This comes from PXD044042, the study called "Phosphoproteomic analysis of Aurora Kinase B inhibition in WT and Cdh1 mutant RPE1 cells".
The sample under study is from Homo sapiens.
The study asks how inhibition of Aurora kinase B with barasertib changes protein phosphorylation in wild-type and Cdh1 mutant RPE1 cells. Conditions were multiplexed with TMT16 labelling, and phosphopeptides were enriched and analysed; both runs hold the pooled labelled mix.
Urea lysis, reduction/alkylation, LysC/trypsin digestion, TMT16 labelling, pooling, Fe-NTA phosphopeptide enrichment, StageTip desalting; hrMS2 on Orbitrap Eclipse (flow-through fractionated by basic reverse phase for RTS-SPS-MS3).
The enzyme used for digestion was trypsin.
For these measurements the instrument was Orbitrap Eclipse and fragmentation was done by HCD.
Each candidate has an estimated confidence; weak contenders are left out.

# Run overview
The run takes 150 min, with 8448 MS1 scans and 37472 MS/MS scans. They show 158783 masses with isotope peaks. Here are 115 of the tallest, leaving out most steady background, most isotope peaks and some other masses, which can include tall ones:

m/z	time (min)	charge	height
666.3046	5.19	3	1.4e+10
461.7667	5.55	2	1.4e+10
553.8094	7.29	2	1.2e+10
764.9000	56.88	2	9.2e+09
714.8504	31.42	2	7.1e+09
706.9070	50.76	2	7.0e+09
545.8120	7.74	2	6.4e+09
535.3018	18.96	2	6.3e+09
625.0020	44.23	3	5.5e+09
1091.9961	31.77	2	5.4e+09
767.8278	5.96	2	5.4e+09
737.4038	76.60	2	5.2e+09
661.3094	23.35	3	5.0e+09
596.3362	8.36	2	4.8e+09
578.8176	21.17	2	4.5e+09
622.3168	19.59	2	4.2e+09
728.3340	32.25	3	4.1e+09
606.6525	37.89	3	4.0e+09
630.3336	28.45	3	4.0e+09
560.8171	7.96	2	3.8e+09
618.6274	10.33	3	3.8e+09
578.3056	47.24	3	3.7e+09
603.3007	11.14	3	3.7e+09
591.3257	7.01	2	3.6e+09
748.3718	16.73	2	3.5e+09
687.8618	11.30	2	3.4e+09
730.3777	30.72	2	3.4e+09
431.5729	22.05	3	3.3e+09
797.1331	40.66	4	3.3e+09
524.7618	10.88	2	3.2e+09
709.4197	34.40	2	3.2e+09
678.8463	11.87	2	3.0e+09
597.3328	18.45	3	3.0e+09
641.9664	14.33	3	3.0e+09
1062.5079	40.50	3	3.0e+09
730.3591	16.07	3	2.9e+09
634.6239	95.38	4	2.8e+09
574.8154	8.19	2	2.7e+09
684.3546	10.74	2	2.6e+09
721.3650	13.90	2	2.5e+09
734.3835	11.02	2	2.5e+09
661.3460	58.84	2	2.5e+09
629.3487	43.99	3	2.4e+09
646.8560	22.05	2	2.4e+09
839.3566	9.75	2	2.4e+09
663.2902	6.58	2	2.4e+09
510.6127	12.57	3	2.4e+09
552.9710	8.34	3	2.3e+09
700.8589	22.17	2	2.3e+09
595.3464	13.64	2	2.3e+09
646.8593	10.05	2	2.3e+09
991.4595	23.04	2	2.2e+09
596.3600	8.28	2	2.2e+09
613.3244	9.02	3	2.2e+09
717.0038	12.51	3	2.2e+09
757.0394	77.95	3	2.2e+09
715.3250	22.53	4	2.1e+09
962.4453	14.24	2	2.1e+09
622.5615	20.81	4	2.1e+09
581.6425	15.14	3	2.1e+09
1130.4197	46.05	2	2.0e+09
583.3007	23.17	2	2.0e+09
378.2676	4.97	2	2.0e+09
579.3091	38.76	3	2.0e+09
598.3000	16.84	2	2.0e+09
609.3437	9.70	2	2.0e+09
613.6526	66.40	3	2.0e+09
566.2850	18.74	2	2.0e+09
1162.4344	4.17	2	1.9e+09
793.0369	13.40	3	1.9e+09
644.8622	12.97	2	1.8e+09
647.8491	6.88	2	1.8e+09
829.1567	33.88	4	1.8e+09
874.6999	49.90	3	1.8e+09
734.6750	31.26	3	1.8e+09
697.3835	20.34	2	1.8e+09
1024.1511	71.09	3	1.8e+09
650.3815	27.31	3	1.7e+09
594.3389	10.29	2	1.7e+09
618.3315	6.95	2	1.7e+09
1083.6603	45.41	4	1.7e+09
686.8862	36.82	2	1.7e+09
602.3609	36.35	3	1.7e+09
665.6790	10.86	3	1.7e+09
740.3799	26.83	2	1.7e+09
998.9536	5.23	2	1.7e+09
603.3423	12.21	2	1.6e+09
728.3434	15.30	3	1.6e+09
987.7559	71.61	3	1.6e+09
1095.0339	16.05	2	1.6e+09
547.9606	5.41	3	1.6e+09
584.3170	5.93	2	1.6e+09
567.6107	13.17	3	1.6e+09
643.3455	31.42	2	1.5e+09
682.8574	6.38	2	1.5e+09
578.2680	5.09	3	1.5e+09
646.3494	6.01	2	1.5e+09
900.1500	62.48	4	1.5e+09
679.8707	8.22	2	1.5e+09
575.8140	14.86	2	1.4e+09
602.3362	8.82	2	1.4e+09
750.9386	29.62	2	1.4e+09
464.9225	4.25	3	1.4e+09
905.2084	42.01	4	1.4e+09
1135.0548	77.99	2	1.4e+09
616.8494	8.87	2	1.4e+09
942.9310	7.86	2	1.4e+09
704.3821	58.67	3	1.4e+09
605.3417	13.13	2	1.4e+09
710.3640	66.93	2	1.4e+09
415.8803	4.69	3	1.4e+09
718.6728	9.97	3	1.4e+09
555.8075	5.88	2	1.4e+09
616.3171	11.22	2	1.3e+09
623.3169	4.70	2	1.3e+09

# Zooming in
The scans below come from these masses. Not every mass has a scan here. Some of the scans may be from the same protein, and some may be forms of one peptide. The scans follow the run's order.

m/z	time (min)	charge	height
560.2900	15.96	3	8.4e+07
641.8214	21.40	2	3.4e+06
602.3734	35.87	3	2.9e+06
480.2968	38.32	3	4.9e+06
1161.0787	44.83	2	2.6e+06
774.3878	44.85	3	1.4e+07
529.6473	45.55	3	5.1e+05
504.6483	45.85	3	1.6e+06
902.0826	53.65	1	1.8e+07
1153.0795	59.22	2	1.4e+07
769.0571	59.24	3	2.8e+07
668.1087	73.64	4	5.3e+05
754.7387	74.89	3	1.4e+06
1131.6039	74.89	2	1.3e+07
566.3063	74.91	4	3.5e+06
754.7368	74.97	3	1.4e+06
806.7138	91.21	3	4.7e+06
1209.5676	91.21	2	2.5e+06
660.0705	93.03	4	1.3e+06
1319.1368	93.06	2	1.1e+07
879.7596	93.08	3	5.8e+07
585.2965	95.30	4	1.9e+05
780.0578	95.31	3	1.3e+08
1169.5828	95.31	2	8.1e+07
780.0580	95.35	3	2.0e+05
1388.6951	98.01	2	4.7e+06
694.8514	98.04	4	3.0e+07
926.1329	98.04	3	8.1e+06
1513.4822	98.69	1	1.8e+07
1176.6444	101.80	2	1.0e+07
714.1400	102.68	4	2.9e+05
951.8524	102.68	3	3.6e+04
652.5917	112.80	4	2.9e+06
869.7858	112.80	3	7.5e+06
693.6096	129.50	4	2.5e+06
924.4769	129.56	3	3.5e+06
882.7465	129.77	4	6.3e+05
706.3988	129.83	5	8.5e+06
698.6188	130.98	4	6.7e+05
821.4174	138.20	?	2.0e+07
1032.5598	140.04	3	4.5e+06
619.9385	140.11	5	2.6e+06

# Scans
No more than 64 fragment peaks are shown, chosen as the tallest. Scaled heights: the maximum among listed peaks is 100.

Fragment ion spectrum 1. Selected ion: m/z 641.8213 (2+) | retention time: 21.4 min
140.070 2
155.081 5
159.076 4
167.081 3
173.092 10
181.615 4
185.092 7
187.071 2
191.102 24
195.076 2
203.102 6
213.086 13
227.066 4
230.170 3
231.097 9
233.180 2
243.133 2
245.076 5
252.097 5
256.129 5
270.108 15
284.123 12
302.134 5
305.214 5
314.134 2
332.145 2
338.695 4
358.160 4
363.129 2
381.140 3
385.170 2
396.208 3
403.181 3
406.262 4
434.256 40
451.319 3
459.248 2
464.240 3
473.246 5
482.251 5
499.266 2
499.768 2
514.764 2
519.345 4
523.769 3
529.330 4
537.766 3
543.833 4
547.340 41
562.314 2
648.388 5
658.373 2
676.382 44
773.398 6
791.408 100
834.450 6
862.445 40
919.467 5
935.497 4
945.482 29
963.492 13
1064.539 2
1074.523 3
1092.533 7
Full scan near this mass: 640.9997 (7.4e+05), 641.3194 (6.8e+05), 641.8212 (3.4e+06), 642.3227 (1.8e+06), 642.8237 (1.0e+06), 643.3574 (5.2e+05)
Call: (tmtpro)-ELEDATETA
Posterior probability: 99%
Ions assigned: 159.076 = int(DA-CO), 173.092 = y2-H2O, 187.071 = int(DA), 191.102 = y2, 203.102 = int(TE-CO), 213.086 = int(TE-H2O), 227.066 = int(ED-H2O), 231.097 = int(TE), 243.133 = int(LE), 245.076 = int(ED), 302.134 = y3-H2O, 305.214 = cleaved tag, 314.134 = int(TET-H2O), 332.145 = int(TET), 358.160 = int(LED), 403.181 = y4-H2O, 406.262 = a1, 434.256 = b1, 519.345 = a2, 529.330 = b2-H2O, 547.340 = b2, 648.388 = a3, 658.373 = b3-H2O, 676.382 = b3, 773.398 = b4-H2O, 791.408 = b4, 834.450 = a5, 862.445 = b5, 935.497 = a6, 945.482 = b6-H2O, 963.492 = b6, 1064.539 = a7, 1074.523 = b7-H2O, 1092.533 = b7

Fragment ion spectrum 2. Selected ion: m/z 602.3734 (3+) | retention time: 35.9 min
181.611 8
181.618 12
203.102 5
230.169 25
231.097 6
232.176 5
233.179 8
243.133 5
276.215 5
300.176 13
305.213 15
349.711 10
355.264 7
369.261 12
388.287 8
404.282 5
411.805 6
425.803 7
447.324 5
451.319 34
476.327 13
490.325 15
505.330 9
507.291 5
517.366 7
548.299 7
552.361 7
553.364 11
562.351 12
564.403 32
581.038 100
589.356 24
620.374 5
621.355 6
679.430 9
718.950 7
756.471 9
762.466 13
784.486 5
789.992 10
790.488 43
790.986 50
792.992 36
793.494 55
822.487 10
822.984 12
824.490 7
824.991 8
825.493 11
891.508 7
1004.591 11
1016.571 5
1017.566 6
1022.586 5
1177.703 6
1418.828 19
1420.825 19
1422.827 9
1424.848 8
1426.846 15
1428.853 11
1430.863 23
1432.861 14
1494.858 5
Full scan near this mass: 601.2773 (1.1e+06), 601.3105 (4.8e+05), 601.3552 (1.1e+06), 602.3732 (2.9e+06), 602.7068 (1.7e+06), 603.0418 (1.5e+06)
Call: (tmtpro)-K(tmtpro)LEM(ox)DLK(tmtpro)
Posterior probability: 90%
Ions assigned: 305.213 = cleaved tag, 369.261 = b1²⁺, 425.803 = b2²⁺, 451.319 = y1, 490.325 = b3²⁺, 564.403 = y2, 581.038 = p-CH4SO³⁺, 621.355 = b5²⁺, 679.430 = y3, 762.466 = y4-CH4SO, 891.508 = y5-CH4SO, 1004.591 = y6-CH4SO, 1177.703 = b5-CH4SO

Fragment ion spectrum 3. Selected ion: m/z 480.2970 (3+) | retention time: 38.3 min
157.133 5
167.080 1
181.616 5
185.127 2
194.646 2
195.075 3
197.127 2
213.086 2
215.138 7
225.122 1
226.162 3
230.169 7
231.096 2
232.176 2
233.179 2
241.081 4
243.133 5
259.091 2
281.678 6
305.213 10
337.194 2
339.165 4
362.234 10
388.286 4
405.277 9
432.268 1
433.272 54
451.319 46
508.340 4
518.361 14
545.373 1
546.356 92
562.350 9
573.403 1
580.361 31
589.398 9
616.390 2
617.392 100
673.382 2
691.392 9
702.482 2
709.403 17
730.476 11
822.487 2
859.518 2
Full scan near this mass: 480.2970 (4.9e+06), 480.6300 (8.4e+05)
Call: (tmtpro)-GALALEEK(tmtpro)
Posterior probability: 99%
Ions assigned: 157.133 = int(AL-CO), 185.127 = int(AL), 215.138 = int(LE-CO), 225.122 = int(LE-H2O), 226.162 = y1²⁺, 231.096 = int(EE-CO), 241.081 = int(EE-H2O), 243.133 = int(LE), 259.091 = int(EE), 281.678 = y2-H2O²⁺, 305.213 = cleaved tag, 362.234 = b1, 405.277 = a2, 433.272 = b2, 451.319 = y1, 518.361 = a3, 546.356 = b3, 562.350 = y2-H2O, 580.361 = y2, 589.398 = a4, 617.392 = b4, 691.392 = y3-H2O, 702.482 = a5, 709.403 = y3, 730.476 = b5, 822.487 = y4, 859.518 = b6

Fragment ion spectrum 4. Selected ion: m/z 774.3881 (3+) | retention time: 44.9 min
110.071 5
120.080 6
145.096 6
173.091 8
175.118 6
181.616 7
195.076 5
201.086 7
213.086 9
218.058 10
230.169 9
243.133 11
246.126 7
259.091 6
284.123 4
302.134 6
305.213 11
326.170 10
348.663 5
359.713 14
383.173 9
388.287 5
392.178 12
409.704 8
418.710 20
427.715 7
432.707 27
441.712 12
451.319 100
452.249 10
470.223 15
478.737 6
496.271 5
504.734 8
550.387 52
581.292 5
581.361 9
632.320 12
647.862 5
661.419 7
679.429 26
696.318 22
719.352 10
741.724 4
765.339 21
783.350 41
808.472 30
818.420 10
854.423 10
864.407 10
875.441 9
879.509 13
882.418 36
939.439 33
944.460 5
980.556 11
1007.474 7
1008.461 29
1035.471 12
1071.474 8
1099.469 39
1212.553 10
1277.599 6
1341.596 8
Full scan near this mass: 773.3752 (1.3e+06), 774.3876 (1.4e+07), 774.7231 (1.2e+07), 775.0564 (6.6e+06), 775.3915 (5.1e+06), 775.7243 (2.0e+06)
Call: (tmtpro)-M(ox)EDSVGC(cam)LETAEEVK(tmtpro)
Posterior probability: 99%
Ions assigned: 145.096 = int(TA-CO), 173.091 = int(TA), 201.086 = int(AE), 218.058 = int(GC(cam)), 243.133 = int(LE), 259.091 = int(EE), 284.123 = int(DSV-H2O), 302.134 = int(DSV), 305.213 = cleaved tag, 451.319 = y1, 452.249 = b1, 550.387 = y2, 581.292 = b2, 632.320 = b3-CH4SO, 661.419 = y3-H2O, 679.429 = y3, 696.318 = b3, 719.352 = b4-CH4SO, 765.339 = b4-H2O, 783.350 = b4, 808.472 = y4, 818.420 = b5-CH4SO, 854.423 = a5, 864.407 = b5-H2O, 875.441 = b6-CH4SO, 879.509 = y5, 882.418 = b5, 939.439 = b6, 980.556 = y6, 1035.471 = b7-CH4SO, 1071.474 = a7, 1099.469 = b7, 1212.553 = b8, 1277.599 = b9-CH4SO, 1341.596 = b9

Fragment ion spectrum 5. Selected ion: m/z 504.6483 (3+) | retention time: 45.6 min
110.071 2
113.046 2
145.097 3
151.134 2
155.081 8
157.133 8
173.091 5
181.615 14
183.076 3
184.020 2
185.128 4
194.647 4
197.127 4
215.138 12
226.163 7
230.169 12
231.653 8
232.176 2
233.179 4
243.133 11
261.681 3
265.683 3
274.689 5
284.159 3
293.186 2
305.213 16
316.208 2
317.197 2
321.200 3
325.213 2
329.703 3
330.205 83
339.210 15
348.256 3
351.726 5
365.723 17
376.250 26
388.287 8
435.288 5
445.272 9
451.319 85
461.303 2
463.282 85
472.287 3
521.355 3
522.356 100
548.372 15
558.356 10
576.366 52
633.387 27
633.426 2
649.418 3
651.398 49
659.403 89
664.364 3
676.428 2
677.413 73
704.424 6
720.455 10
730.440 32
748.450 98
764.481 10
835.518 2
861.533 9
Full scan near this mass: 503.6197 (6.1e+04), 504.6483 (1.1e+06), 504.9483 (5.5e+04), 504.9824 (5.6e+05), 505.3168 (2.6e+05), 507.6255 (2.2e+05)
Call: (tmtpro)-ASITALEAK(tmtpro)
Posterior probability: 99%
Ions assigned: 145.097 = int(TA-CO), 155.081 = int(TA-H2O), 157.133 = int(AL-CO), 173.091 = int(TA), 185.128 = int(AL), 197.127 = int(IT-H2O), 215.138 = int(IT), 226.163 = y1²⁺, 243.133 = int(LE), 261.681 = y2²⁺, 305.213 = cleaved tag, 317.197 = y3-H2O²⁺, 348.256 = a1, 376.250 = b1, 435.288 = a2, 445.272 = b2-H2O, 451.319 = y1, 463.282 = b2, 522.356 = y2, 548.372 = a3, 558.356 = b3-H2O, 576.366 = b3, 633.387 = y3-H2O, 649.418 = a4, 651.398 = y3, 659.403 = b4-H2O, 677.413 = b4, 720.455 = a5, 730.440 = b5-H2O, 748.450 = b5, 764.481 = y4, 835.518 = y5, 861.533 = b6

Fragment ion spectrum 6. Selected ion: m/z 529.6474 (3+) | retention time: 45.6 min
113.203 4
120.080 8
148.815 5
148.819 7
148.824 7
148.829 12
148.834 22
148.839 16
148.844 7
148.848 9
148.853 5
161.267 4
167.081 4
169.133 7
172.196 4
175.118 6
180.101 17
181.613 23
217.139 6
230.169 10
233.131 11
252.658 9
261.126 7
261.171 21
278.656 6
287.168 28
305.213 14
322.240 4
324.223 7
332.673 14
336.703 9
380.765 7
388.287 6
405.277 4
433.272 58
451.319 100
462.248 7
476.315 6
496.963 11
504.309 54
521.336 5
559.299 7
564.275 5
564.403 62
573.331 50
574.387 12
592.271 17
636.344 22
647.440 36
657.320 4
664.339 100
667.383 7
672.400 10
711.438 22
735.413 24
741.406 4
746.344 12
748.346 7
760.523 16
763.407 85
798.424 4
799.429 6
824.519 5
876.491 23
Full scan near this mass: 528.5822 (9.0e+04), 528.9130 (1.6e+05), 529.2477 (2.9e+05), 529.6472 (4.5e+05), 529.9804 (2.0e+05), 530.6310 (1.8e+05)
Call: (tmtpro)-QAC(cam)VLM(ox)IK(tmtpro)
Posterior probability: 99%
Ions assigned: 233.131 = int(LM(ox)-CO), 261.126 = int(LM(ox)), 305.213 = cleaved tag, 405.277 = a1, 433.272 = b1, 451.319 = y1, 476.315 = a2, 504.309 = b2, 564.403 = y2, 636.344 = a3, 647.440 = y3-CH4SO, 664.339 = b3, 711.438 = y3, 735.413 = a4, 760.523 = y4-CH4SO, 763.407 = b4, 824.519 = y4, 876.491 = b5

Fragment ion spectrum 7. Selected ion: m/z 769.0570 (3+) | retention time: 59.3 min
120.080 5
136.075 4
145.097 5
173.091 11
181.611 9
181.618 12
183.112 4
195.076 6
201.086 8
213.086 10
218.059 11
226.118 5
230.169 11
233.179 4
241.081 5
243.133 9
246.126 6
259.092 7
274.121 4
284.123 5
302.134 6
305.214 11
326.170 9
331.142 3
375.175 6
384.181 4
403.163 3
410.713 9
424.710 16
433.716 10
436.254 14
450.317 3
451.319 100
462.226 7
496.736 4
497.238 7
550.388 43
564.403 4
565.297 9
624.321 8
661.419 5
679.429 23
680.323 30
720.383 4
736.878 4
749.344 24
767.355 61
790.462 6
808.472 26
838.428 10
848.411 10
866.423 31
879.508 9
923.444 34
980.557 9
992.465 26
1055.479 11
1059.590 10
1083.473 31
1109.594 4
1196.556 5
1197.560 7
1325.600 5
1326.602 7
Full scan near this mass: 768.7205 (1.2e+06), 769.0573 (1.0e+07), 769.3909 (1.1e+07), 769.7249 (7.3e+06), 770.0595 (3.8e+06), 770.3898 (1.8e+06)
Relative to scan 4, this peptide measures about 15.99 Da lighter. Shared peaks include that scan's y1, y2, y3, y4, y5 and y6. Shifted by that mass: that scan's b1 to 436.254, b2 to 565.297, b3 to 680.323, b4 to 767.355, b5 to 866.423.
Call: (tmtpro)-MEDSVGC(cam)LETAEEVK(tmtpro)
Posterior probability: 99%
Ions assigned: 145.097 = int(TA-CO), 173.091 = int(TA), 201.086 = int(AE), 218.059 = int(GC(cam)), 241.081 = int(EE-H2O), 243.133 = int(LE), 246.126 = int(C(cam)L-CO), 259.092 = int(EE), 274.121 = int(C(cam)L), 284.123 = int(DSV-H2O), 302.134 = int(DSV), 305.214 = cleaved tag, 331.142 = int(GC(cam)L), 403.163 = int(C(cam)LE), 436.254 = b1, 451.319 = y1, 550.388 = y2, 565.297 = b2, 661.419 = y3-H2O, 679.429 = y3, 680.323 = b3, 749.344 = b4-H2O, 767.355 = b4, 790.462 = y4-H2O, 808.472 = y4, 838.428 = a5, 848.411 = b5-H2O, 866.423 = b5, 879.508 = y5, 923.444 = b6, 980.557 = y6, 1055.479 = a7, 1083.473 = b7, 1109.594 = y7, 1196.556 = b8, 1197.560 = b8 M+1, 1325.600 = b9, 1326.602 = b9 M+1

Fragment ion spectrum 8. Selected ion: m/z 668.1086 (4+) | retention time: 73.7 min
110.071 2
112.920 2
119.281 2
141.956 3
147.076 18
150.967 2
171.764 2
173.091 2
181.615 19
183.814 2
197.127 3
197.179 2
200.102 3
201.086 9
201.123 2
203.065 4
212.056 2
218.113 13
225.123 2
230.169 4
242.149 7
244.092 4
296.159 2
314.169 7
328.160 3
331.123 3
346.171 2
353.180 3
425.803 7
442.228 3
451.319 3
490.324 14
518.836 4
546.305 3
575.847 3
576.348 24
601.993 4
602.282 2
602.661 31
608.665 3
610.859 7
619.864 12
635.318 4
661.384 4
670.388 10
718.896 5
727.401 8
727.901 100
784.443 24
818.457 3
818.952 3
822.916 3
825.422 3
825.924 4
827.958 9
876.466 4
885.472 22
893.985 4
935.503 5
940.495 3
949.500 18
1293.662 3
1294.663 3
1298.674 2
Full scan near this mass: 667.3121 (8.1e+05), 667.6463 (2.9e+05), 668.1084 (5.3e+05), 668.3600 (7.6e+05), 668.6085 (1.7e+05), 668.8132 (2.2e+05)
Call: (tmtpro)-K(tmtpro)LEGDSTDLSDQIAELQAQ
Posterior probability: 99%
Ions assigned: 147.076 = y1, 200.102 = y2-H2O, 201.086 = y2-NH3, 201.123 = int(LS), 203.065 = int(DS), 218.113 = y2, 242.149 = int(QI), 244.092 = int(DQ), 296.159 = int(IAE-H2O), 314.169 = int(IAE), 328.160 = y3-H2O, 331.123 = int(SDQ), 346.171 = y3, 425.803 = b2²⁺, 442.228 = y4-NH3, 490.324 = b3²⁺, 518.836 = b4²⁺, 576.348 = b5²⁺, 610.859 = b6-H2O²⁺, 619.864 = b6²⁺, 661.384 = b7-H2O²⁺, 670.388 = b7²⁺, 718.896 = b8-H2O²⁺, 727.901 = b8²⁺, 784.443 = b9²⁺, 818.952 = b10-H2O²⁺, 827.958 = b10²⁺, 876.466 = b11-H2O²⁺, 885.472 = b11²⁺, 940.495 = b12-H2O²⁺, 949.500 = b12²⁺

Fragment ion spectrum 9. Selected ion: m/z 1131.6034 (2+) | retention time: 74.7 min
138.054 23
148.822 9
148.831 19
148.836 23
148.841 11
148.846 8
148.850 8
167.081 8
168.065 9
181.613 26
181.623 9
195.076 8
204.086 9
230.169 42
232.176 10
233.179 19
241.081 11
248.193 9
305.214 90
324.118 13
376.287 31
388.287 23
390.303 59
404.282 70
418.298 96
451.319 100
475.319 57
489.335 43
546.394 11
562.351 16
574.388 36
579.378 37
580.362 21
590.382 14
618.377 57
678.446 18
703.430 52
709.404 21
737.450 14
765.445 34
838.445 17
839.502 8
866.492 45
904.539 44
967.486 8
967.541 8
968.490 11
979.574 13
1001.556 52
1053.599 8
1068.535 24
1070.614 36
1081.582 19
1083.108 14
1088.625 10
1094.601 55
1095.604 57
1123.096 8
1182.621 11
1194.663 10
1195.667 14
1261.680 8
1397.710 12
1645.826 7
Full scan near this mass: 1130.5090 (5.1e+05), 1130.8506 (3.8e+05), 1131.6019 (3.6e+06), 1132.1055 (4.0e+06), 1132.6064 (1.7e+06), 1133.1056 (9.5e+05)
Call: (tmtpro)-IAEFTTNLTEEEEK(tmtpro)
Posterior probability: 99%
Ions assigned: 305.214 = cleaved tag, 390.303 = a1, 418.298 = b1, 451.319 = y1, 489.335 = b2, 562.351 = y2-H2O, 580.362 = y2, 590.382 = a3, 618.377 = b3, 709.404 = y3, 737.450 = a4, 765.445 = b4, 838.445 = y4, 866.492 = b5, 967.486 = y5, 967.541 = b6, 1068.535 = y6, 1081.582 = b7, 1123.096 = p-NH3²⁺, 1194.663 = b8, 1195.667 = b8 M+1

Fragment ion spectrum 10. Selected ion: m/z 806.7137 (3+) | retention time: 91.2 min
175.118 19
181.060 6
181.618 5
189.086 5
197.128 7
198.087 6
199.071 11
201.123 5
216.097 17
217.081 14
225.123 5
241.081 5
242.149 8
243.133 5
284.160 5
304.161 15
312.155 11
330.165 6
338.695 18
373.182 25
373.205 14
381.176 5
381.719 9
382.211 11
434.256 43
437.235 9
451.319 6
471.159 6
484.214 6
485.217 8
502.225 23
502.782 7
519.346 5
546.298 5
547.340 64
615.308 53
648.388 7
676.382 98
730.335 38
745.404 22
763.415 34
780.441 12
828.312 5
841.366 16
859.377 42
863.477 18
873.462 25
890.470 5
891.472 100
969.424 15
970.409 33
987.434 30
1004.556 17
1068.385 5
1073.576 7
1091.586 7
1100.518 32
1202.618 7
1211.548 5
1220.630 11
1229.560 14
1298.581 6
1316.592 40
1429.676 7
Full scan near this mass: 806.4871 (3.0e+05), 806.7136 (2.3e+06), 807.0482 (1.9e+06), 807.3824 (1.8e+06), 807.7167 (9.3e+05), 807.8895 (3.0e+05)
Call: (tmtpro)-ELESQISELQEDLES(ph)ER
Posterior probability: 99%
Ions assigned: 175.118 = y1, 189.086 = int(ES-CO), 198.087 = int(SQ-H2O), 199.071 = int(ES-H2O), 201.123 = int(IS), 216.097 = int(SQ), 217.081 = int(ES), 225.123 = int(LE-H2O), 242.149 = int(QI), 243.133 = int(LE), 304.161 = y2, 312.155 = int(LES-H2O), 330.165 = int(LES), 373.182 = y3-H3PO4, 434.256 = b1, 471.159 = y3, 502.225 = y4-H3PO4, 519.346 = a2, 547.340 = b2, 615.308 = y5-H3PO4, 648.388 = a3, 676.382 = b3, 730.335 = y6-H3PO4, 745.404 = b4-H2O, 763.415 = b4, 828.312 = y6, 859.377 = y7-H3PO4, 863.477 = a5, 873.462 = b5-H2O, 891.472 = b5, 987.434 = y8-H3PO4, 1004.556 = b6, 1068.385 = y8-NH3, 1073.576 = b7-H2O, 1091.586 = b7, 1100.518 = y9-H3PO4, 1202.618 = b8-H2O, 1220.630 = b8, 1229.560 = y10-H3PO4, 1316.592 = y11-H3PO4, 1429.676 = y12-H3PO4

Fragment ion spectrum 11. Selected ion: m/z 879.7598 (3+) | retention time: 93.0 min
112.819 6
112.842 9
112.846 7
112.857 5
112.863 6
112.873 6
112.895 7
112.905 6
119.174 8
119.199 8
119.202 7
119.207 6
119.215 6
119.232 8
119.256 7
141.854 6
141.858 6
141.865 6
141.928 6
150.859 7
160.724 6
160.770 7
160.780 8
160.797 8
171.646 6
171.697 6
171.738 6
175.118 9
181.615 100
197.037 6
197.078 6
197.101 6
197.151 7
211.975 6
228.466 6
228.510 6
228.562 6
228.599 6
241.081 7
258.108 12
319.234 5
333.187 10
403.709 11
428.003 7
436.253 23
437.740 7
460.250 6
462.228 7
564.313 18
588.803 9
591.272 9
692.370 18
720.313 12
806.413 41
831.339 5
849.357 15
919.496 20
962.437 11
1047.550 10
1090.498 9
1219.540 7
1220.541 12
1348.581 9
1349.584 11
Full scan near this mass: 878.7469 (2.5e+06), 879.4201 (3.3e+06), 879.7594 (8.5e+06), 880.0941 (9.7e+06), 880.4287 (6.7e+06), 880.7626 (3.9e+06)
Call: (tmtpro)-MQQNIQELEEQLEEEESAR
Posterior probability: 99%
Ions assigned: 175.118 = y1, 333.187 = y3, 436.253 = b1, 462.228 = y4, 564.313 = b2, 591.272 = y5, 692.370 = b3, 720.313 = y6, 806.413 = b4, 831.339 = y7-H2O, 849.357 = y7, 919.496 = b5, 962.437 = y8, 1047.550 = b6, 1090.498 = y9, 1219.540 = y10, 1348.581 = y11, 1349.584 = y11 M+1

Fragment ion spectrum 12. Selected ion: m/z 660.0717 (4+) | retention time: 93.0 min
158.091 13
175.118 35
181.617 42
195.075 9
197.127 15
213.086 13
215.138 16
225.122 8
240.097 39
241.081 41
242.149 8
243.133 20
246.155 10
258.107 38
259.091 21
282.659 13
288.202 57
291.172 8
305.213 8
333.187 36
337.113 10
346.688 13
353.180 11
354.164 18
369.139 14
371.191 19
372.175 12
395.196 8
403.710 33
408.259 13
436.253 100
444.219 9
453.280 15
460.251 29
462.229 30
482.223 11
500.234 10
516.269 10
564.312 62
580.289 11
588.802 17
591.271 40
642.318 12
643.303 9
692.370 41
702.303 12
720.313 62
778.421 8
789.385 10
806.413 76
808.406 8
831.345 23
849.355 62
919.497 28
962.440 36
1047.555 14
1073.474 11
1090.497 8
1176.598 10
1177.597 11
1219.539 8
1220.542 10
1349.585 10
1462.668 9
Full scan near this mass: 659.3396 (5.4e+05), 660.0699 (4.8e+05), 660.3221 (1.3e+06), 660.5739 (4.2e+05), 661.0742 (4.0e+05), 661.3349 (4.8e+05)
The same neutral mass as scan 11, at another charge and at about the same time. The peaks in common include scan 11's y3, y4, y5, y6, y7, y8, y9 and y10.
Call: (tmtpro)-MQQNIQELEEQLEEEESAR
Posterior probability: 99%
Ions assigned: 158.091 = y1-NH3, 175.118 = y1, 215.138 = int(EL-CO), 225.122 = int(EL-H2O), 240.097 = int(QE-H2O), 241.081 = int(EE-H2O), 242.149 = int(IQ), 243.133 = int(EL), 246.155 = y2, 258.107 = int(QE), 259.091 = int(EE), 305.213 = cleaved tag, 333.187 = y3, 353.180 = int(IQE-H2O), 354.164 = int(ELE-H2O), 371.191 = int(IQE), 372.175 = int(ELE), 408.259 = a1, 436.253 = b1, 444.219 = y4-H2O, 462.229 = y4, 500.234 = int(QELE), 564.312 = b2, 591.271 = y5, 692.370 = b3, 702.303 = y6-H2O, 720.313 = y6, 778.421 = a4, 789.385 = b4-NH3, 806.413 = b4, 831.345 = y7-H2O, 849.355 = y7, 919.497 = b5, 962.440 = y8, 1047.555 = b6, 1073.474 = y9-NH3, 1090.497 = y9, 1176.598 = b7, 1177.597 = b7 M+1, 1219.539 = y10, 1220.542 = y10 M+1

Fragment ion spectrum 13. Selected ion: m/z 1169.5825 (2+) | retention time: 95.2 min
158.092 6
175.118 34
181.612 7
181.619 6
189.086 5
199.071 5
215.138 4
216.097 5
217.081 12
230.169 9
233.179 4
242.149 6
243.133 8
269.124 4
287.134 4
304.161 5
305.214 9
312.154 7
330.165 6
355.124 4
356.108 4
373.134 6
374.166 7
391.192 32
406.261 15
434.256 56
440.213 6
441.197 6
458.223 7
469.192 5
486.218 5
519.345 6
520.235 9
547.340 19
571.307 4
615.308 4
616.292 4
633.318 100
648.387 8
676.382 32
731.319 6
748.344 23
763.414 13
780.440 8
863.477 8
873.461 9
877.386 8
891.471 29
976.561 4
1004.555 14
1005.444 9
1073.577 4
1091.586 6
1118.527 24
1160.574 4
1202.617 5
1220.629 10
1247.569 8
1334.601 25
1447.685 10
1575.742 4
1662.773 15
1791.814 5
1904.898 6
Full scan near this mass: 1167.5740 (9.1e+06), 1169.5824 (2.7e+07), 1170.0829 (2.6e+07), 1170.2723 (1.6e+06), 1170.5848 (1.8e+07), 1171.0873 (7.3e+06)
Compared with scan 10, this peptide measures about 79.97 Da lighter. Shared peaks include that scan's b3, b4, b5, b6, b7, b8, y1 and y2. Moved by the same mass: scan 10's y3 to 391.192, y6 to 748.344.
Call: (tmtpro)-ELESQISELQEDLESER
Posterior probability: 99%
Ions assigned: 158.092 = y1-NH3, 175.118 = y1, 189.086 = int(ES-CO), 199.071 = int(ES-H2O), 215.138 = int(LE-CO), 216.097 = int(SQ), 217.081 = int(ES), 242.149 = int(QI), 243.133 = int(LE), 287.134 = y2-NH3, 304.161 = y2, 305.214 = cleaved tag, 312.154 = int(LES-H2O), 330.165 = int(LES), 355.124 = int(QED-H2O), 373.134 = int(QED), 374.166 = y3-NH3, 391.192 = y3, 406.261 = a1, 434.256 = b1, 458.223 = int(LESQ), 486.218 = int(LQED), 519.345 = a2, 520.235 = y4, 547.340 = b2, 615.308 = y5-H2O, 616.292 = y5-NH3, 633.318 = y5, 648.387 = a3, 676.382 = b3, 731.319 = y6-NH3, 748.344 = y6, 763.414 = b4, 863.477 = a5, 873.461 = b5-H2O, 877.386 = y7, 891.471 = b5, 976.561 = a6, 1004.555 = b6, 1005.444 = y8, 1073.577 = b7-H2O, 1091.586 = b7, 1118.527 = y9, 1160.574 = p-H2O²⁺, 1202.617 = b8-H2O, 1220.629 = b8, 1247.569 = y10, 1334.601 = y11, 1447.685 = y12, 1575.742 = y13, 1662.773 = y14, 1791.814 = y15, 1904.898 = y16

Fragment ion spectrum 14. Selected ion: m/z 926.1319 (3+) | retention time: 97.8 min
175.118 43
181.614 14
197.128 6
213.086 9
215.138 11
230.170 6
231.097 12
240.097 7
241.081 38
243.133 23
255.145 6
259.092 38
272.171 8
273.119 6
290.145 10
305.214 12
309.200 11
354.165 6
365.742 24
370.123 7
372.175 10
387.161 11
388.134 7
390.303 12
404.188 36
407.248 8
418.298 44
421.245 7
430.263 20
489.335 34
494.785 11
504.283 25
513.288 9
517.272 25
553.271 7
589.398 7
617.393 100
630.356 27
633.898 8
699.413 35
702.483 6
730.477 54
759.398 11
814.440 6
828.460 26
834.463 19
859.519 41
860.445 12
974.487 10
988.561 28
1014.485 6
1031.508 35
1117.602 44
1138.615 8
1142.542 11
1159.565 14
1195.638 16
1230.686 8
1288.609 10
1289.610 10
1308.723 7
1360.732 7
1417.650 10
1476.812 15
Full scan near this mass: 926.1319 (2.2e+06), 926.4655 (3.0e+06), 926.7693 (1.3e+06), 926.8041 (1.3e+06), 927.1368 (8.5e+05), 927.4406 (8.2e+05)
Call: (tmtpro)-IAQLEEELEEEQGNTELINDR
Posterior probability: 99%
Ions assigned: 175.118 = y1, 213.086 = int(TE-H2O), 215.138 = int(LE-CO), 231.097 = int(TE), 241.081 = int(EE-H2O), 243.133 = int(LE), 259.092 = int(EE), 273.119 = y2-NH3, 290.145 = y2, 305.214 = cleaved tag, 354.165 = int(LEE-H2O), 370.123 = int(EEE-H2O), 372.175 = int(LEE), 387.161 = y3-NH3, 388.134 = int(EEE), 390.303 = a1, 404.188 = y3, 418.298 = b1, 489.335 = b2, 517.272 = y4, 589.398 = a3, 617.393 = b3, 630.356 = y5, 702.483 = a4, 730.477 = b4, 759.398 = y6, 859.519 = b5, 860.445 = y7, 974.487 = y8, 988.561 = b6, 1014.485 = y9-NH3, 1031.508 = y9, 1117.602 = b7, 1142.542 = y10-NH3, 1159.565 = y10, 1230.686 = b8, 1288.609 = y11, 1289.610 = y11 M+1, 1417.650 = y12

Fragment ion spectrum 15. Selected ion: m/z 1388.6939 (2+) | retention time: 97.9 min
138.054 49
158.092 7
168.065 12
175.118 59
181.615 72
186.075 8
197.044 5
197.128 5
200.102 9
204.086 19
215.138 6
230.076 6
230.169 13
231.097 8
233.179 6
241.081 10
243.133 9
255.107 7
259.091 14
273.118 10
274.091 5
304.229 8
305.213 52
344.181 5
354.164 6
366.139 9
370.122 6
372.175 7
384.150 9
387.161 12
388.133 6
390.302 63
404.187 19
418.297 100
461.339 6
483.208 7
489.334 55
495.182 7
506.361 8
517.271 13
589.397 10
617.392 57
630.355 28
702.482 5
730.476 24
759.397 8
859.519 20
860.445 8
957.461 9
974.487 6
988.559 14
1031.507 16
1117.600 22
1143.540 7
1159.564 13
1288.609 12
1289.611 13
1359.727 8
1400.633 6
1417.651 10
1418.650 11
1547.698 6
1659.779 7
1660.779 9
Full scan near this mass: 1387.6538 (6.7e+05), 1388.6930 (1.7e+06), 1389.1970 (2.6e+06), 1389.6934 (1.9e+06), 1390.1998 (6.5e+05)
Same neutral mass as scan 14, at another charge and at about the same time. Shared peaks include scan 14's y5, y6, y7, y8, y9, y10, y11 and y12.
Call: (tmtpro)-IAQLEEELEEEQGNTELINDR
Posterior probability: 99%
Ions assigned: 158.092 = y1-NH3, 175.118 = y1, 200.102 = int(AQ), 215.138 = int(LE-CO), 230.076 = int(ND), 231.097 = int(TE), 241.081 = int(EE-H2O), 243.133 = int(LE), 259.091 = int(EE), 273.118 = y2-NH3, 305.213 = cleaved tag, 344.181 = int(TEL), 354.164 = int(LEE-H2O), 370.122 = int(EEE-H2O), 372.175 = int(LEE), 387.161 = y3-NH3, 388.133 = int(EEE), 390.302 = a1, 404.187 = y3, 418.297 = b1, 461.339 = a2, 489.334 = b2, 517.271 = y4, 589.397 = a3, 617.392 = b3, 630.355 = y5, 702.482 = a4, 730.476 = b4, 759.397 = y6, 859.519 = b5, 860.445 = y7, 957.461 = y8-NH3, 974.487 = y8, 988.559 = b6, 1031.507 = y9, 1117.600 = b7, 1159.564 = y10, 1288.609 = y11, 1289.611 = y11 M+1, 1359.727 = b9, 1400.633 = y12-NH3, 1417.651 = y12, 1418.650 = y12 M+1, 1659.779 = y14, 1660.779 = y14 M+1

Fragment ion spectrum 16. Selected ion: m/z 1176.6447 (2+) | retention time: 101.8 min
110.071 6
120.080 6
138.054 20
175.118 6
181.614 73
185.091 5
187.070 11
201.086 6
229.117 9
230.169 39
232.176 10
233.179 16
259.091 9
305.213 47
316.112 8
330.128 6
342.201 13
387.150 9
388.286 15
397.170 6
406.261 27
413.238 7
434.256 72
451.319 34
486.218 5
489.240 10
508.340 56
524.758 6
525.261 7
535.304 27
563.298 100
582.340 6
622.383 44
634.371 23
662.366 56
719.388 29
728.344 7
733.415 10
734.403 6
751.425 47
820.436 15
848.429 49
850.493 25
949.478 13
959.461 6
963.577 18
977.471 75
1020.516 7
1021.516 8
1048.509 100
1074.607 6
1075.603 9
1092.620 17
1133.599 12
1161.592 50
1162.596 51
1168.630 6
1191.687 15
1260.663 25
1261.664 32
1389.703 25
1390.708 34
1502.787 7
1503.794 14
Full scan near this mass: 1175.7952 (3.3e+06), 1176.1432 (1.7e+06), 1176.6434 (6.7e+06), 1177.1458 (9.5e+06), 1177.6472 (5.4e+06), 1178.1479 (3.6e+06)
Call: (tmtpro)-EEVGEEAIVELVENGK(tmtpro)
Posterior probability: 99%
Ions assigned: 187.070 = int(GE), 201.086 = int(EA), 229.117 = int(EV), 259.091 = int(EE), 305.213 = cleaved tag, 316.112 = int(GEE), 330.128 = int(EEA), 342.201 = int(IVE), 387.150 = int(GEEA), 406.261 = a1, 413.238 = int(EAIV), 434.256 = b1, 451.319 = y1, 508.340 = y2, 535.304 = a2, 563.298 = b2, 622.383 = y3, 634.371 = a3, 662.366 = b3, 719.388 = b4, 733.415 = y4-H2O, 734.403 = y4-NH3, 751.425 = y4, 820.436 = a5, 848.429 = b5, 850.493 = y5, 949.478 = a6, 959.461 = b6-H2O, 963.577 = y6, 977.471 = b6, 1020.516 = a7, 1021.516 = a7 M+1, 1048.509 = b7, 1074.607 = y7-H2O, 1075.603 = y7-NH3, 1092.620 = y7, 1133.599 = a8, 1161.592 = b8, 1162.596 = b8 M+1, 1191.687 = y8, 1260.663 = b9, 1261.664 = b9 M+1, 1389.703 = b10, 1390.708 = b10 M+1, 1502.787 = b11

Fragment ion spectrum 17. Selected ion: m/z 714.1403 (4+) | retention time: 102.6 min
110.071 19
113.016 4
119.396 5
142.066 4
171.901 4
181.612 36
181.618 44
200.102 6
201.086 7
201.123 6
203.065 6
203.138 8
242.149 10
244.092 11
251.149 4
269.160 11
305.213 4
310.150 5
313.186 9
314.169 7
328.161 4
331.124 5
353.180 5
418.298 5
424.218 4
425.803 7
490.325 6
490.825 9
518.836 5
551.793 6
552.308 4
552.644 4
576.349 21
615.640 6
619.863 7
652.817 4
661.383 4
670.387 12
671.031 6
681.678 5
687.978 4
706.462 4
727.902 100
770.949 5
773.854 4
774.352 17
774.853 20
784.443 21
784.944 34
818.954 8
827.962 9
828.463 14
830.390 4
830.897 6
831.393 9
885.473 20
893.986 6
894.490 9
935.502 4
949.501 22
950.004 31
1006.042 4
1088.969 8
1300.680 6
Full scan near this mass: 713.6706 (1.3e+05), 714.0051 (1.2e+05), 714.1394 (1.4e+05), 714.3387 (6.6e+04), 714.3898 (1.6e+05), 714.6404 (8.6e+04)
Compared with scan 8, this peptide measures about 184.13 Da heavier. Recurring here: scan 8's b5²⁺, b6²⁺, b7²⁺, b8²⁺, b9²⁺, b10²⁺, b11²⁺ and b12²⁺.
Call: (tmtpro)-K(tmtpro)LEGDSTDLSDQIAELQAQIA
Posterior probability: 99%
Ions assigned: 203.138 = y2, 305.213 = cleaved tag, 313.186 = y3-H2O, 314.169 = y3-NH3, 328.161 = int(QAQ), 331.124 = int(SDQ), 425.803 = b2²⁺, 490.325 = b3²⁺, 518.836 = b4²⁺, 576.349 = b5²⁺, 619.863 = b6²⁺, 661.383 = b7-H2O²⁺, 670.387 = b7²⁺, 727.902 = b8²⁺, 784.443 = b9²⁺, 784.944 = b9²⁺ M+1, 818.954 = b10-H2O²⁺, 827.962 = b10²⁺, 828.463 = b10²⁺ M+1, 885.473 = b11²⁺, 949.501 = b12²⁺, 950.004 = b12²⁺ M+1, 1006.042 = b13²⁺

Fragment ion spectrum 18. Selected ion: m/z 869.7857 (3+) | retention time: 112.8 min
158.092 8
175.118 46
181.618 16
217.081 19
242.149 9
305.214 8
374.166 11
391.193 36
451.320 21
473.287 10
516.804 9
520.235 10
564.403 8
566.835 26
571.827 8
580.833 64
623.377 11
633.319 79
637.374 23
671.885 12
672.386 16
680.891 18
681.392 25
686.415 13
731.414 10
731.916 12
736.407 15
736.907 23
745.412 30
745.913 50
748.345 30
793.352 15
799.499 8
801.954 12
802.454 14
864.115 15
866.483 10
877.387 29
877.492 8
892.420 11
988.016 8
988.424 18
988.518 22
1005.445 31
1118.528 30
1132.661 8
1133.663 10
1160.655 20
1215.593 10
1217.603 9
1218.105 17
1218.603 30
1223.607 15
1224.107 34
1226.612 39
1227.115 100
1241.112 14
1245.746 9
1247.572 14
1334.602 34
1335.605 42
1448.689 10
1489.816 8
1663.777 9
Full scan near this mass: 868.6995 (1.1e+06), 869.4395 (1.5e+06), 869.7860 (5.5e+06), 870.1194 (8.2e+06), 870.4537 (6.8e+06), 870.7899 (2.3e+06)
Relative to scan 13, the neutral mass is about 269.18 Da heavier. Recurring here: scan 13's y4, y5, y6, y7, y8, y9, y10 and y11. Shifted by that mass: that scan's b5 to 1160.655 (b7 here), b8 to 1489.816 (b10 here).
Call: (tmtpro)-IRELESQISELQEDLESER
Posterior probability: 99%
Ions assigned: 158.092 = y1-NH3, 175.118 = y1, 217.081 = int(ES), 242.149 = int(QI), 305.214 = cleaved tag, 374.166 = y3-NH3, 391.193 = y3, 473.287 = b5²⁺, 516.804 = b6²⁺, 520.235 = y4, 571.827 = b7-H2O²⁺, 580.833 = b7²⁺, 633.319 = y5, 637.374 = b8²⁺, 671.885 = b9-H2O²⁺, 672.386 = b9-H2O²⁺ M+1, 680.891 = b9²⁺, 681.392 = b9²⁺ M+1, 686.415 = b3-NH3, 736.407 = b10-H2O²⁺, 736.907 = b10-H2O²⁺ M+1, 745.412 = b10²⁺, 745.913 = b10²⁺ M+1, 748.345 = y6, 799.499 = b4-NH3, 801.954 = b11²⁺, 802.454 = b11²⁺ M+1, 864.115 = p-NH3³⁺, 877.387 = y7, 988.016 = b14²⁺, 988.424 = y8-NH3, 1005.445 = y8, 1118.528 = y9, 1132.661 = a7, 1133.663 = a7 M+1, 1160.655 = b7, 1247.572 = y10, 1334.602 = y11, 1335.605 = y11 M+1, 1489.816 = b10

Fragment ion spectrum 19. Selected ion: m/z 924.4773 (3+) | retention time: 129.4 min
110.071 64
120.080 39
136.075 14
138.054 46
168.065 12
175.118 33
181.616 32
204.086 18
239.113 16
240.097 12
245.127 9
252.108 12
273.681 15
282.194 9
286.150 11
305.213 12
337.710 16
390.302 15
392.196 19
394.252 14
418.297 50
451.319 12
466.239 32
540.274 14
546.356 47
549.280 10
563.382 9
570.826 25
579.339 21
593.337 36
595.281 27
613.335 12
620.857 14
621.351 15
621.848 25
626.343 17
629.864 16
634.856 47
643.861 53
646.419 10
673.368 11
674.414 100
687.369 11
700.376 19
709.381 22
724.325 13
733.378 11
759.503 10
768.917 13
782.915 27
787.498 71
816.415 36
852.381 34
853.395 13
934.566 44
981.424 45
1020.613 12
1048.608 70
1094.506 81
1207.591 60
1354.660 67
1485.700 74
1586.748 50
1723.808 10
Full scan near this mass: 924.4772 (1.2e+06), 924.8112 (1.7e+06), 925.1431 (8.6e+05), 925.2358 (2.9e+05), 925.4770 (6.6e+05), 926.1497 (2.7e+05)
Call: (tmtpro)-LQQLFNHTMFILEQEEYQR
Posterior probability: 99%
Ions assigned: 110.071 = immonium H, 120.080 = immonium F, 136.075 = immonium Y, 175.118 = y1, 239.113 = int(HT), 252.108 = int(NH), 286.150 = y2-NH3, 305.213 = cleaved tag, 390.302 = a1, 392.196 = int(MFI), 418.297 = b1, 466.239 = y3, 546.356 = b2, 593.337 = b7²⁺, 595.281 = y4, 634.856 = b8-H2O²⁺, 643.861 = b8²⁺, 646.419 = a3, 674.414 = b3, 700.376 = b9-H2O²⁺, 709.381 = b9²⁺, 724.325 = y5, 759.503 = a4, 782.915 = b10²⁺, 787.498 = b4, 852.381 = y6, 853.395 = y13-H2O²⁺, 934.566 = b5, 981.424 = y7, 1020.613 = a6, 1048.608 = b6, 1094.506 = y8, 1207.591 = y9, 1354.660 = y10, 1485.700 = y11, 1586.748 = y12, 1723.808 = y13

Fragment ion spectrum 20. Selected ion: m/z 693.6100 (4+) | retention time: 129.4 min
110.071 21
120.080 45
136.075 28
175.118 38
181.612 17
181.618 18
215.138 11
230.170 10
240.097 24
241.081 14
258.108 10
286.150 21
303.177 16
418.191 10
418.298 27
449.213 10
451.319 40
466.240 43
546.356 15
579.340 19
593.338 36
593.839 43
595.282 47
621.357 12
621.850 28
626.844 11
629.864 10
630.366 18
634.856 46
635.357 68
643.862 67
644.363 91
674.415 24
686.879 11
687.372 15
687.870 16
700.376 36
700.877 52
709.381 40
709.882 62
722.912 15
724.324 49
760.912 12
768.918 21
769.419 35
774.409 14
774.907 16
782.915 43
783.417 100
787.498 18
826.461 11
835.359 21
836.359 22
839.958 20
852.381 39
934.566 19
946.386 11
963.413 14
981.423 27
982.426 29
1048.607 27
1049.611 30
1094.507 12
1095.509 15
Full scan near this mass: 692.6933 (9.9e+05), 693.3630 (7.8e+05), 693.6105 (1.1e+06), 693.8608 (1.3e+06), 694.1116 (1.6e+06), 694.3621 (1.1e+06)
Same neutral mass as scan 19, at another charge and at about the same time. The peaks in common include scan 19's b10²⁺, y1, y3, y4, y5, y6, y7 and y8.
Call: (tmtpro)-LQQLFNHTMFILEQEEYQR
Posterior probability: 99%
Ions assigned: 110.071 = immonium H, 120.080 = immonium F, 136.075 = immonium Y, 175.118 = y1, 240.097 = int(EQ-H2O), 258.108 = int(EQ), 286.150 = y2-NH3, 303.177 = y2, 418.298 = b1, 449.213 = y3-NH3, 466.240 = y3, 546.356 = b2, 593.338 = b7²⁺, 593.839 = b7²⁺ M+1, 595.282 = y4, 634.856 = b8-H2O²⁺, 635.357 = b8-H2O²⁺ M+1, 643.862 = b8²⁺, 644.363 = b8²⁺ M+1, 674.415 = b3, 700.376 = b9-H2O²⁺, 700.877 = b9-H2O²⁺ M+1, 709.381 = b9²⁺, 709.882 = b9²⁺ M+1, 724.324 = y5, 774.409 = b10-NH3²⁺, 774.907 = b10-NH3²⁺ M+1, 782.915 = b10²⁺, 787.498 = b4, 835.359 = y6-NH3, 836.359 = y6-NH3 M+1, 852.381 = y6, 934.566 = b5, 963.413 = y7-H2O, 981.423 = y7, 982.426 = y7 M+1, 1048.607 = b6, 1049.611 = b6 M+1, 1094.507 = y8, 1095.509 = y8 M+1

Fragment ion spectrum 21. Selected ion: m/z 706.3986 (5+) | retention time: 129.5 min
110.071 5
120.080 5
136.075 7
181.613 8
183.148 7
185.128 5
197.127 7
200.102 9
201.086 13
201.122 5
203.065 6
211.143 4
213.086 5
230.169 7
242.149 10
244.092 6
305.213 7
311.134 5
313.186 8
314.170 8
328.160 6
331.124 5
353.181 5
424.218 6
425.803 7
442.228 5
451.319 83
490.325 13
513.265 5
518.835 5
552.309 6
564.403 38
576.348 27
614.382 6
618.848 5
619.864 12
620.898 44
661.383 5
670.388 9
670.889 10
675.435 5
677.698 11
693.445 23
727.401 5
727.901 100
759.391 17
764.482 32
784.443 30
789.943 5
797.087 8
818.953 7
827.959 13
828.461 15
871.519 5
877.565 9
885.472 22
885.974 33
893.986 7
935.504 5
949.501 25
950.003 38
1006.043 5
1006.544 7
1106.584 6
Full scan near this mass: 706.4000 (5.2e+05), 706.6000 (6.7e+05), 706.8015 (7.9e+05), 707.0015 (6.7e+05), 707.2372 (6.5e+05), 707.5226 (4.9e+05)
Compared with scan 17, the neutral mass is about 674.42 Da heavier. Recurring here: scan 17's b6²⁺, b7²⁺, b8²⁺, b9²⁺, b10²⁺, b11²⁺, b12²⁺ and b13²⁺. Moved by the same mass: that scan's y2 to 877.565 (y5 here).
Call: (tmtpro)-K(tmtpro)LEGDSTDLSDQIAELQAQIAELK(tmtpro)
Posterior probability: 99%
Ions assigned: 185.128 = int(IA), 200.102 = int(QA), 201.086 = int(AE), 201.122 = int(LS), 203.065 = int(DS), 242.149 = int(QI), 244.092 = int(DQ), 305.213 = cleaved tag, 313.186 = int(QIA), 314.170 = int(IAE), 328.160 = int(QAQ), 331.124 = int(SDQ), 425.803 = b2²⁺, 442.228 = int(QIAE), 451.319 = y1, 490.325 = b3²⁺, 518.835 = b4²⁺, 564.403 = y2, 576.348 = b5²⁺, 619.864 = b6²⁺, 661.383 = b7-H2O²⁺, 670.388 = b7²⁺, 670.889 = b7²⁺ M+1, 675.435 = y3-H2O, 693.445 = y3, 727.901 = b8²⁺, 764.482 = y4, 784.443 = b9²⁺, 818.953 = b10-H2O²⁺, 827.959 = b10²⁺, 828.461 = b10²⁺ M+1, 877.565 = y5, 885.472 = b11²⁺, 885.974 = b11²⁺ M+1, 949.501 = b12²⁺, 950.003 = b12²⁺ M+1, 1006.043 = b13²⁺, 1006.544 = b13²⁺ M+1

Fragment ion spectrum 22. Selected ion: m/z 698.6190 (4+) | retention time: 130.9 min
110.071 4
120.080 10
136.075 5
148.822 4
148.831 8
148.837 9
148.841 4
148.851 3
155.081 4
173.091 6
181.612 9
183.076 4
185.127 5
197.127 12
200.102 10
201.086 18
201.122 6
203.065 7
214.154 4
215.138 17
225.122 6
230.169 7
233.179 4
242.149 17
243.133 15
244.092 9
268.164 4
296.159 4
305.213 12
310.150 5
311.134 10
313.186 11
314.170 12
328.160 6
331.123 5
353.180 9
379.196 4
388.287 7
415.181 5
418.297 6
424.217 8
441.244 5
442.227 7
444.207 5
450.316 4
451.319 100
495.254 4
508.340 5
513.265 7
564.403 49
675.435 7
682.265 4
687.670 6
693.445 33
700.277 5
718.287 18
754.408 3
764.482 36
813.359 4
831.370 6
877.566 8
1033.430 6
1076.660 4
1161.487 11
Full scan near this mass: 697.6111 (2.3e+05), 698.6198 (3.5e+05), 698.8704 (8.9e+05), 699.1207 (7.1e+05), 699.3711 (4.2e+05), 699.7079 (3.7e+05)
Compared with scan 21, this peptide measures about 736.51 Da lighter. Recurring here: scan 21's y1, y2, y3, y4 and y5.
Call: LEGDSTDLSDQIAELQAQIAELK(tmtpro)
Posterior probability: 99%
Ions assigned: 173.091 = int(AE-CO), 183.076 = int(AE-H2O), 185.127 = int(IA), 200.102 = int(QA), 201.086 = int(AE), 201.122 = int(LS), 203.065 = int(DS), 214.154 = int(QI-CO), 215.138 = a2, 225.122 = b2-H2O, 242.149 = int(QI), 243.133 = b2, 244.092 = int(DQ), 296.159 = int(IAE-H2O), 305.213 = cleaved tag, 313.186 = int(QIA), 314.170 = int(IAE), 328.160 = int(QAQ), 331.123 = int(SDQ), 415.181 = b4, 441.244 = int(LQAQ), 442.227 = int(QIAE), 444.207 = int(LSDQ), 451.319 = y1, 564.403 = y2, 675.435 = y3-H2O, 693.445 = y3, 700.277 = b7-H2O, 718.287 = b7, 764.482 = y4, 813.359 = b8-H2O, 831.370 = b8, 877.566 = y5, 1033.430 = b10, 1076.660 = y7, 1161.487 = b11

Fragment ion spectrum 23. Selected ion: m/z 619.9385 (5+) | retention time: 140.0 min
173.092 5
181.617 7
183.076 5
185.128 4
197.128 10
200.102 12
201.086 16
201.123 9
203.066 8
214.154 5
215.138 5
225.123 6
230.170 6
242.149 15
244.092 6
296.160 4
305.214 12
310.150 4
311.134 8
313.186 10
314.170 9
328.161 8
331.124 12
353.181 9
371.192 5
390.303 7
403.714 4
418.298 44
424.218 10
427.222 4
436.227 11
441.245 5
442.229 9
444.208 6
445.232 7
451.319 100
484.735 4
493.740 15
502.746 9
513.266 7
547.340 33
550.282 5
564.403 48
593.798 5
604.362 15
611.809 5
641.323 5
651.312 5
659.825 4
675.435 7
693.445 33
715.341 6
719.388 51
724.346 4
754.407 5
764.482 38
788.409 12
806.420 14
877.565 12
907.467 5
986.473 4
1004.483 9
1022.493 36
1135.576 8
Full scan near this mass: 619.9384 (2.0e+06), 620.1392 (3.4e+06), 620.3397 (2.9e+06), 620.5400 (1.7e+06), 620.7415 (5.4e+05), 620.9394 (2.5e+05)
Compared with scan 22, the neutral mass is about 304.21 Da heavier. The peaks in common include that scan's y1, y2, y3, y4 and y5. Moved by the same mass: scan 22's b2 to 547.340, b4 to 719.388, b7 to 1022.493, b8 to 1135.576.
Call: (tmtpro)-LEGDSTDLSDQIAELQAQIAELK(tmtpro)
Posterior probability: 99%
Ions assigned: 173.092 = int(AE-CO), 183.076 = int(AE-H2O), 185.128 = int(IA), 200.102 = int(QA), 201.086 = int(AE), 201.123 = int(LS), 203.066 = int(DS), 214.154 = int(QI-CO), 242.149 = int(QI), 244.092 = int(DQ), 296.160 = int(IAE-H2O), 305.214 = cleaved tag, 313.186 = int(QIA), 314.170 = int(IAE), 328.161 = int(QAQ), 331.124 = int(SDQ), 353.181 = int(ELQ-H2O), 371.192 = int(ELQ), 390.303 = a1, 418.298 = b1, 441.245 = int(LQAQ), 442.229 = int(QIAE), 444.208 = int(LSDQ), 451.319 = y1, 547.340 = b2, 564.403 = y2, 604.362 = b3, 675.435 = y3-H2O, 693.445 = y3, 719.388 = b4, 764.482 = y4, 788.409 = b5-H2O, 806.420 = b5, 877.565 = y5, 907.467 = b6, 1004.483 = b7-H2O, 1022.493 = b7, 1135.576 = b8

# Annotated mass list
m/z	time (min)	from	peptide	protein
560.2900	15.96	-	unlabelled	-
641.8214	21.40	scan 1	(tmtpro)-ELEDATETA	MYH9
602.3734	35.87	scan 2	(tmtpro)-K(tmtpro)LEM(ox)DLK(tmtpro)	MYH9
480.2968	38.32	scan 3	(tmtpro)-GALALEEK(tmtpro)	MYH9
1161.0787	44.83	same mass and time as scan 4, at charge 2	(tmtpro)-M(ox)EDSVGC(cam)LETAEEVK(tmtpro)	MYH9
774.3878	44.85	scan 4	(tmtpro)-M(ox)EDSVGC(cam)LETAEEVK(tmtpro)	MYH9
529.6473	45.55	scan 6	(tmtpro)-QAC(cam)VLM(ox)IK(tmtpro)	MYH9
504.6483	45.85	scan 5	(tmtpro)-ASITALEAK(tmtpro)	MYH9
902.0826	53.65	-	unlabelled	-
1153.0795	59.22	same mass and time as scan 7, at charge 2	(tmtpro)-MEDSVGC(cam)LETAEEVK(tmtpro)	MYH9
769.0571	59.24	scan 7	(tmtpro)-MEDSVGC(cam)LETAEEVK(tmtpro)	MYH9
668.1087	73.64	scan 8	(tmtpro)-K(tmtpro)LEGDSTDLSDQIAELQAQ	MYH9
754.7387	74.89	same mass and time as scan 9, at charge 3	(tmtpro)-IAEFTTNLTEEEEK(tmtpro)	MYH9
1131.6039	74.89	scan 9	(tmtpro)-IAEFTTNLTEEEEK(tmtpro)	MYH9
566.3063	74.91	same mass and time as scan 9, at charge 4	(tmtpro)-IAEFTTNLTEEEEK(tmtpro)	MYH9
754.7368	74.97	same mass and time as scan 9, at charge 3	(tmtpro)-IAEFTTNLTEEEEK(tmtpro)	MYH9
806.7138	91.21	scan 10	(tmtpro)-ELESQISELQEDLES(ph)ER	MYH9
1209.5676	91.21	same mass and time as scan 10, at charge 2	(tmtpro)-ELESQISELQEDLES(ph)ER	MYH9
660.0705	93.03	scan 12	(tmtpro)-MQQNIQELEEQLEEEESAR	MYH9
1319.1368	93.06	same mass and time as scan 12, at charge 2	(tmtpro)-MQQNIQELEEQLEEEESAR	MYH9
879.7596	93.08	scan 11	(tmtpro)-MQQNIQELEEQLEEEESAR	MYH9
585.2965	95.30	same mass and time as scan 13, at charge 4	(tmtpro)-ELESQISELQEDLESER	MYH9
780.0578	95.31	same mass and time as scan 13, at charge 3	(tmtpro)-ELESQISELQEDLESER	MYH9
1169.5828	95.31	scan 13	(tmtpro)-ELESQISELQEDLESER	MYH9
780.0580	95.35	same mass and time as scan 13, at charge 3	(tmtpro)-ELESQISELQEDLESER	MYH9
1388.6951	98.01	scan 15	(tmtpro)-IAQLEEELEEEQGNTELINDR	MYH9
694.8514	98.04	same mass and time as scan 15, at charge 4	(tmtpro)-IAQLEEELEEEQGNTELINDR	MYH9
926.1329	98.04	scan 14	(tmtpro)-IAQLEEELEEEQGNTELINDR	MYH9
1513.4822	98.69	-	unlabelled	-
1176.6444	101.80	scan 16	(tmtpro)-EEVGEEAIVELVENGK(tmtpro)	MYH9
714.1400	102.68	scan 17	(tmtpro)-K(tmtpro)LEGDSTDLSDQIAELQAQIA	MYH9
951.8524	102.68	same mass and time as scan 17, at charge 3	(tmtpro)-K(tmtpro)LEGDSTDLSDQIAELQAQIA	MYH9
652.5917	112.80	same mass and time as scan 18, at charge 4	(tmtpro)-IRELESQISELQEDLESER	MYH9
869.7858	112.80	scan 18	(tmtpro)-IRELESQISELQEDLESER	MYH9
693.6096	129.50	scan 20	(tmtpro)-LQQLFNHTMFILEQEEYQR	MYH9 (or a close relative)
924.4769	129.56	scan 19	(tmtpro)-LQQLFNHTMFILEQEEYQR	MYH9 (or a close relative)
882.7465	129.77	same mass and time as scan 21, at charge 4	(tmtpro)-K(tmtpro)LEGDSTDLSDQIAELQAQIAELK(tmtpro)	MYH9
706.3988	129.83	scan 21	(tmtpro)-K(tmtpro)LEGDSTDLSDQIAELQAQIAELK(tmtpro)	MYH9
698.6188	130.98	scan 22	LEGDSTDLSDQIAELQAQIAELK(tmtpro)	MYH9
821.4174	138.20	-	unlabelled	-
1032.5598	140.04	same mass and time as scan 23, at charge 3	(tmtpro)-LEGDSTDLSDQIAELQAQIAELK(tmtpro)	MYH9
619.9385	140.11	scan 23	(tmtpro)-LEGDSTDLSDQIAELQAQIAELK(tmtpro)	MYH9

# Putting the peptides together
- Scans 1, 2, 3, 4, 5, 6, 7, 8, 9, 10, 11, 12, 13, 14, 15, 16, 17, 18, 19, 20, 21, 22 and 23: 17 peptides of Myosin-9 (MYH9, P35579). These scans cover residues 48-63, 476-494, 738-745, 941-959, 1001-1014, 1052-1075, 1106-1124, 1373-1387, 1614-1620, 1717-1724, 1731-1751, 1807-1815 and 1899-1907 of its 1960 residues. 1 of the peptides could also come from a close relative.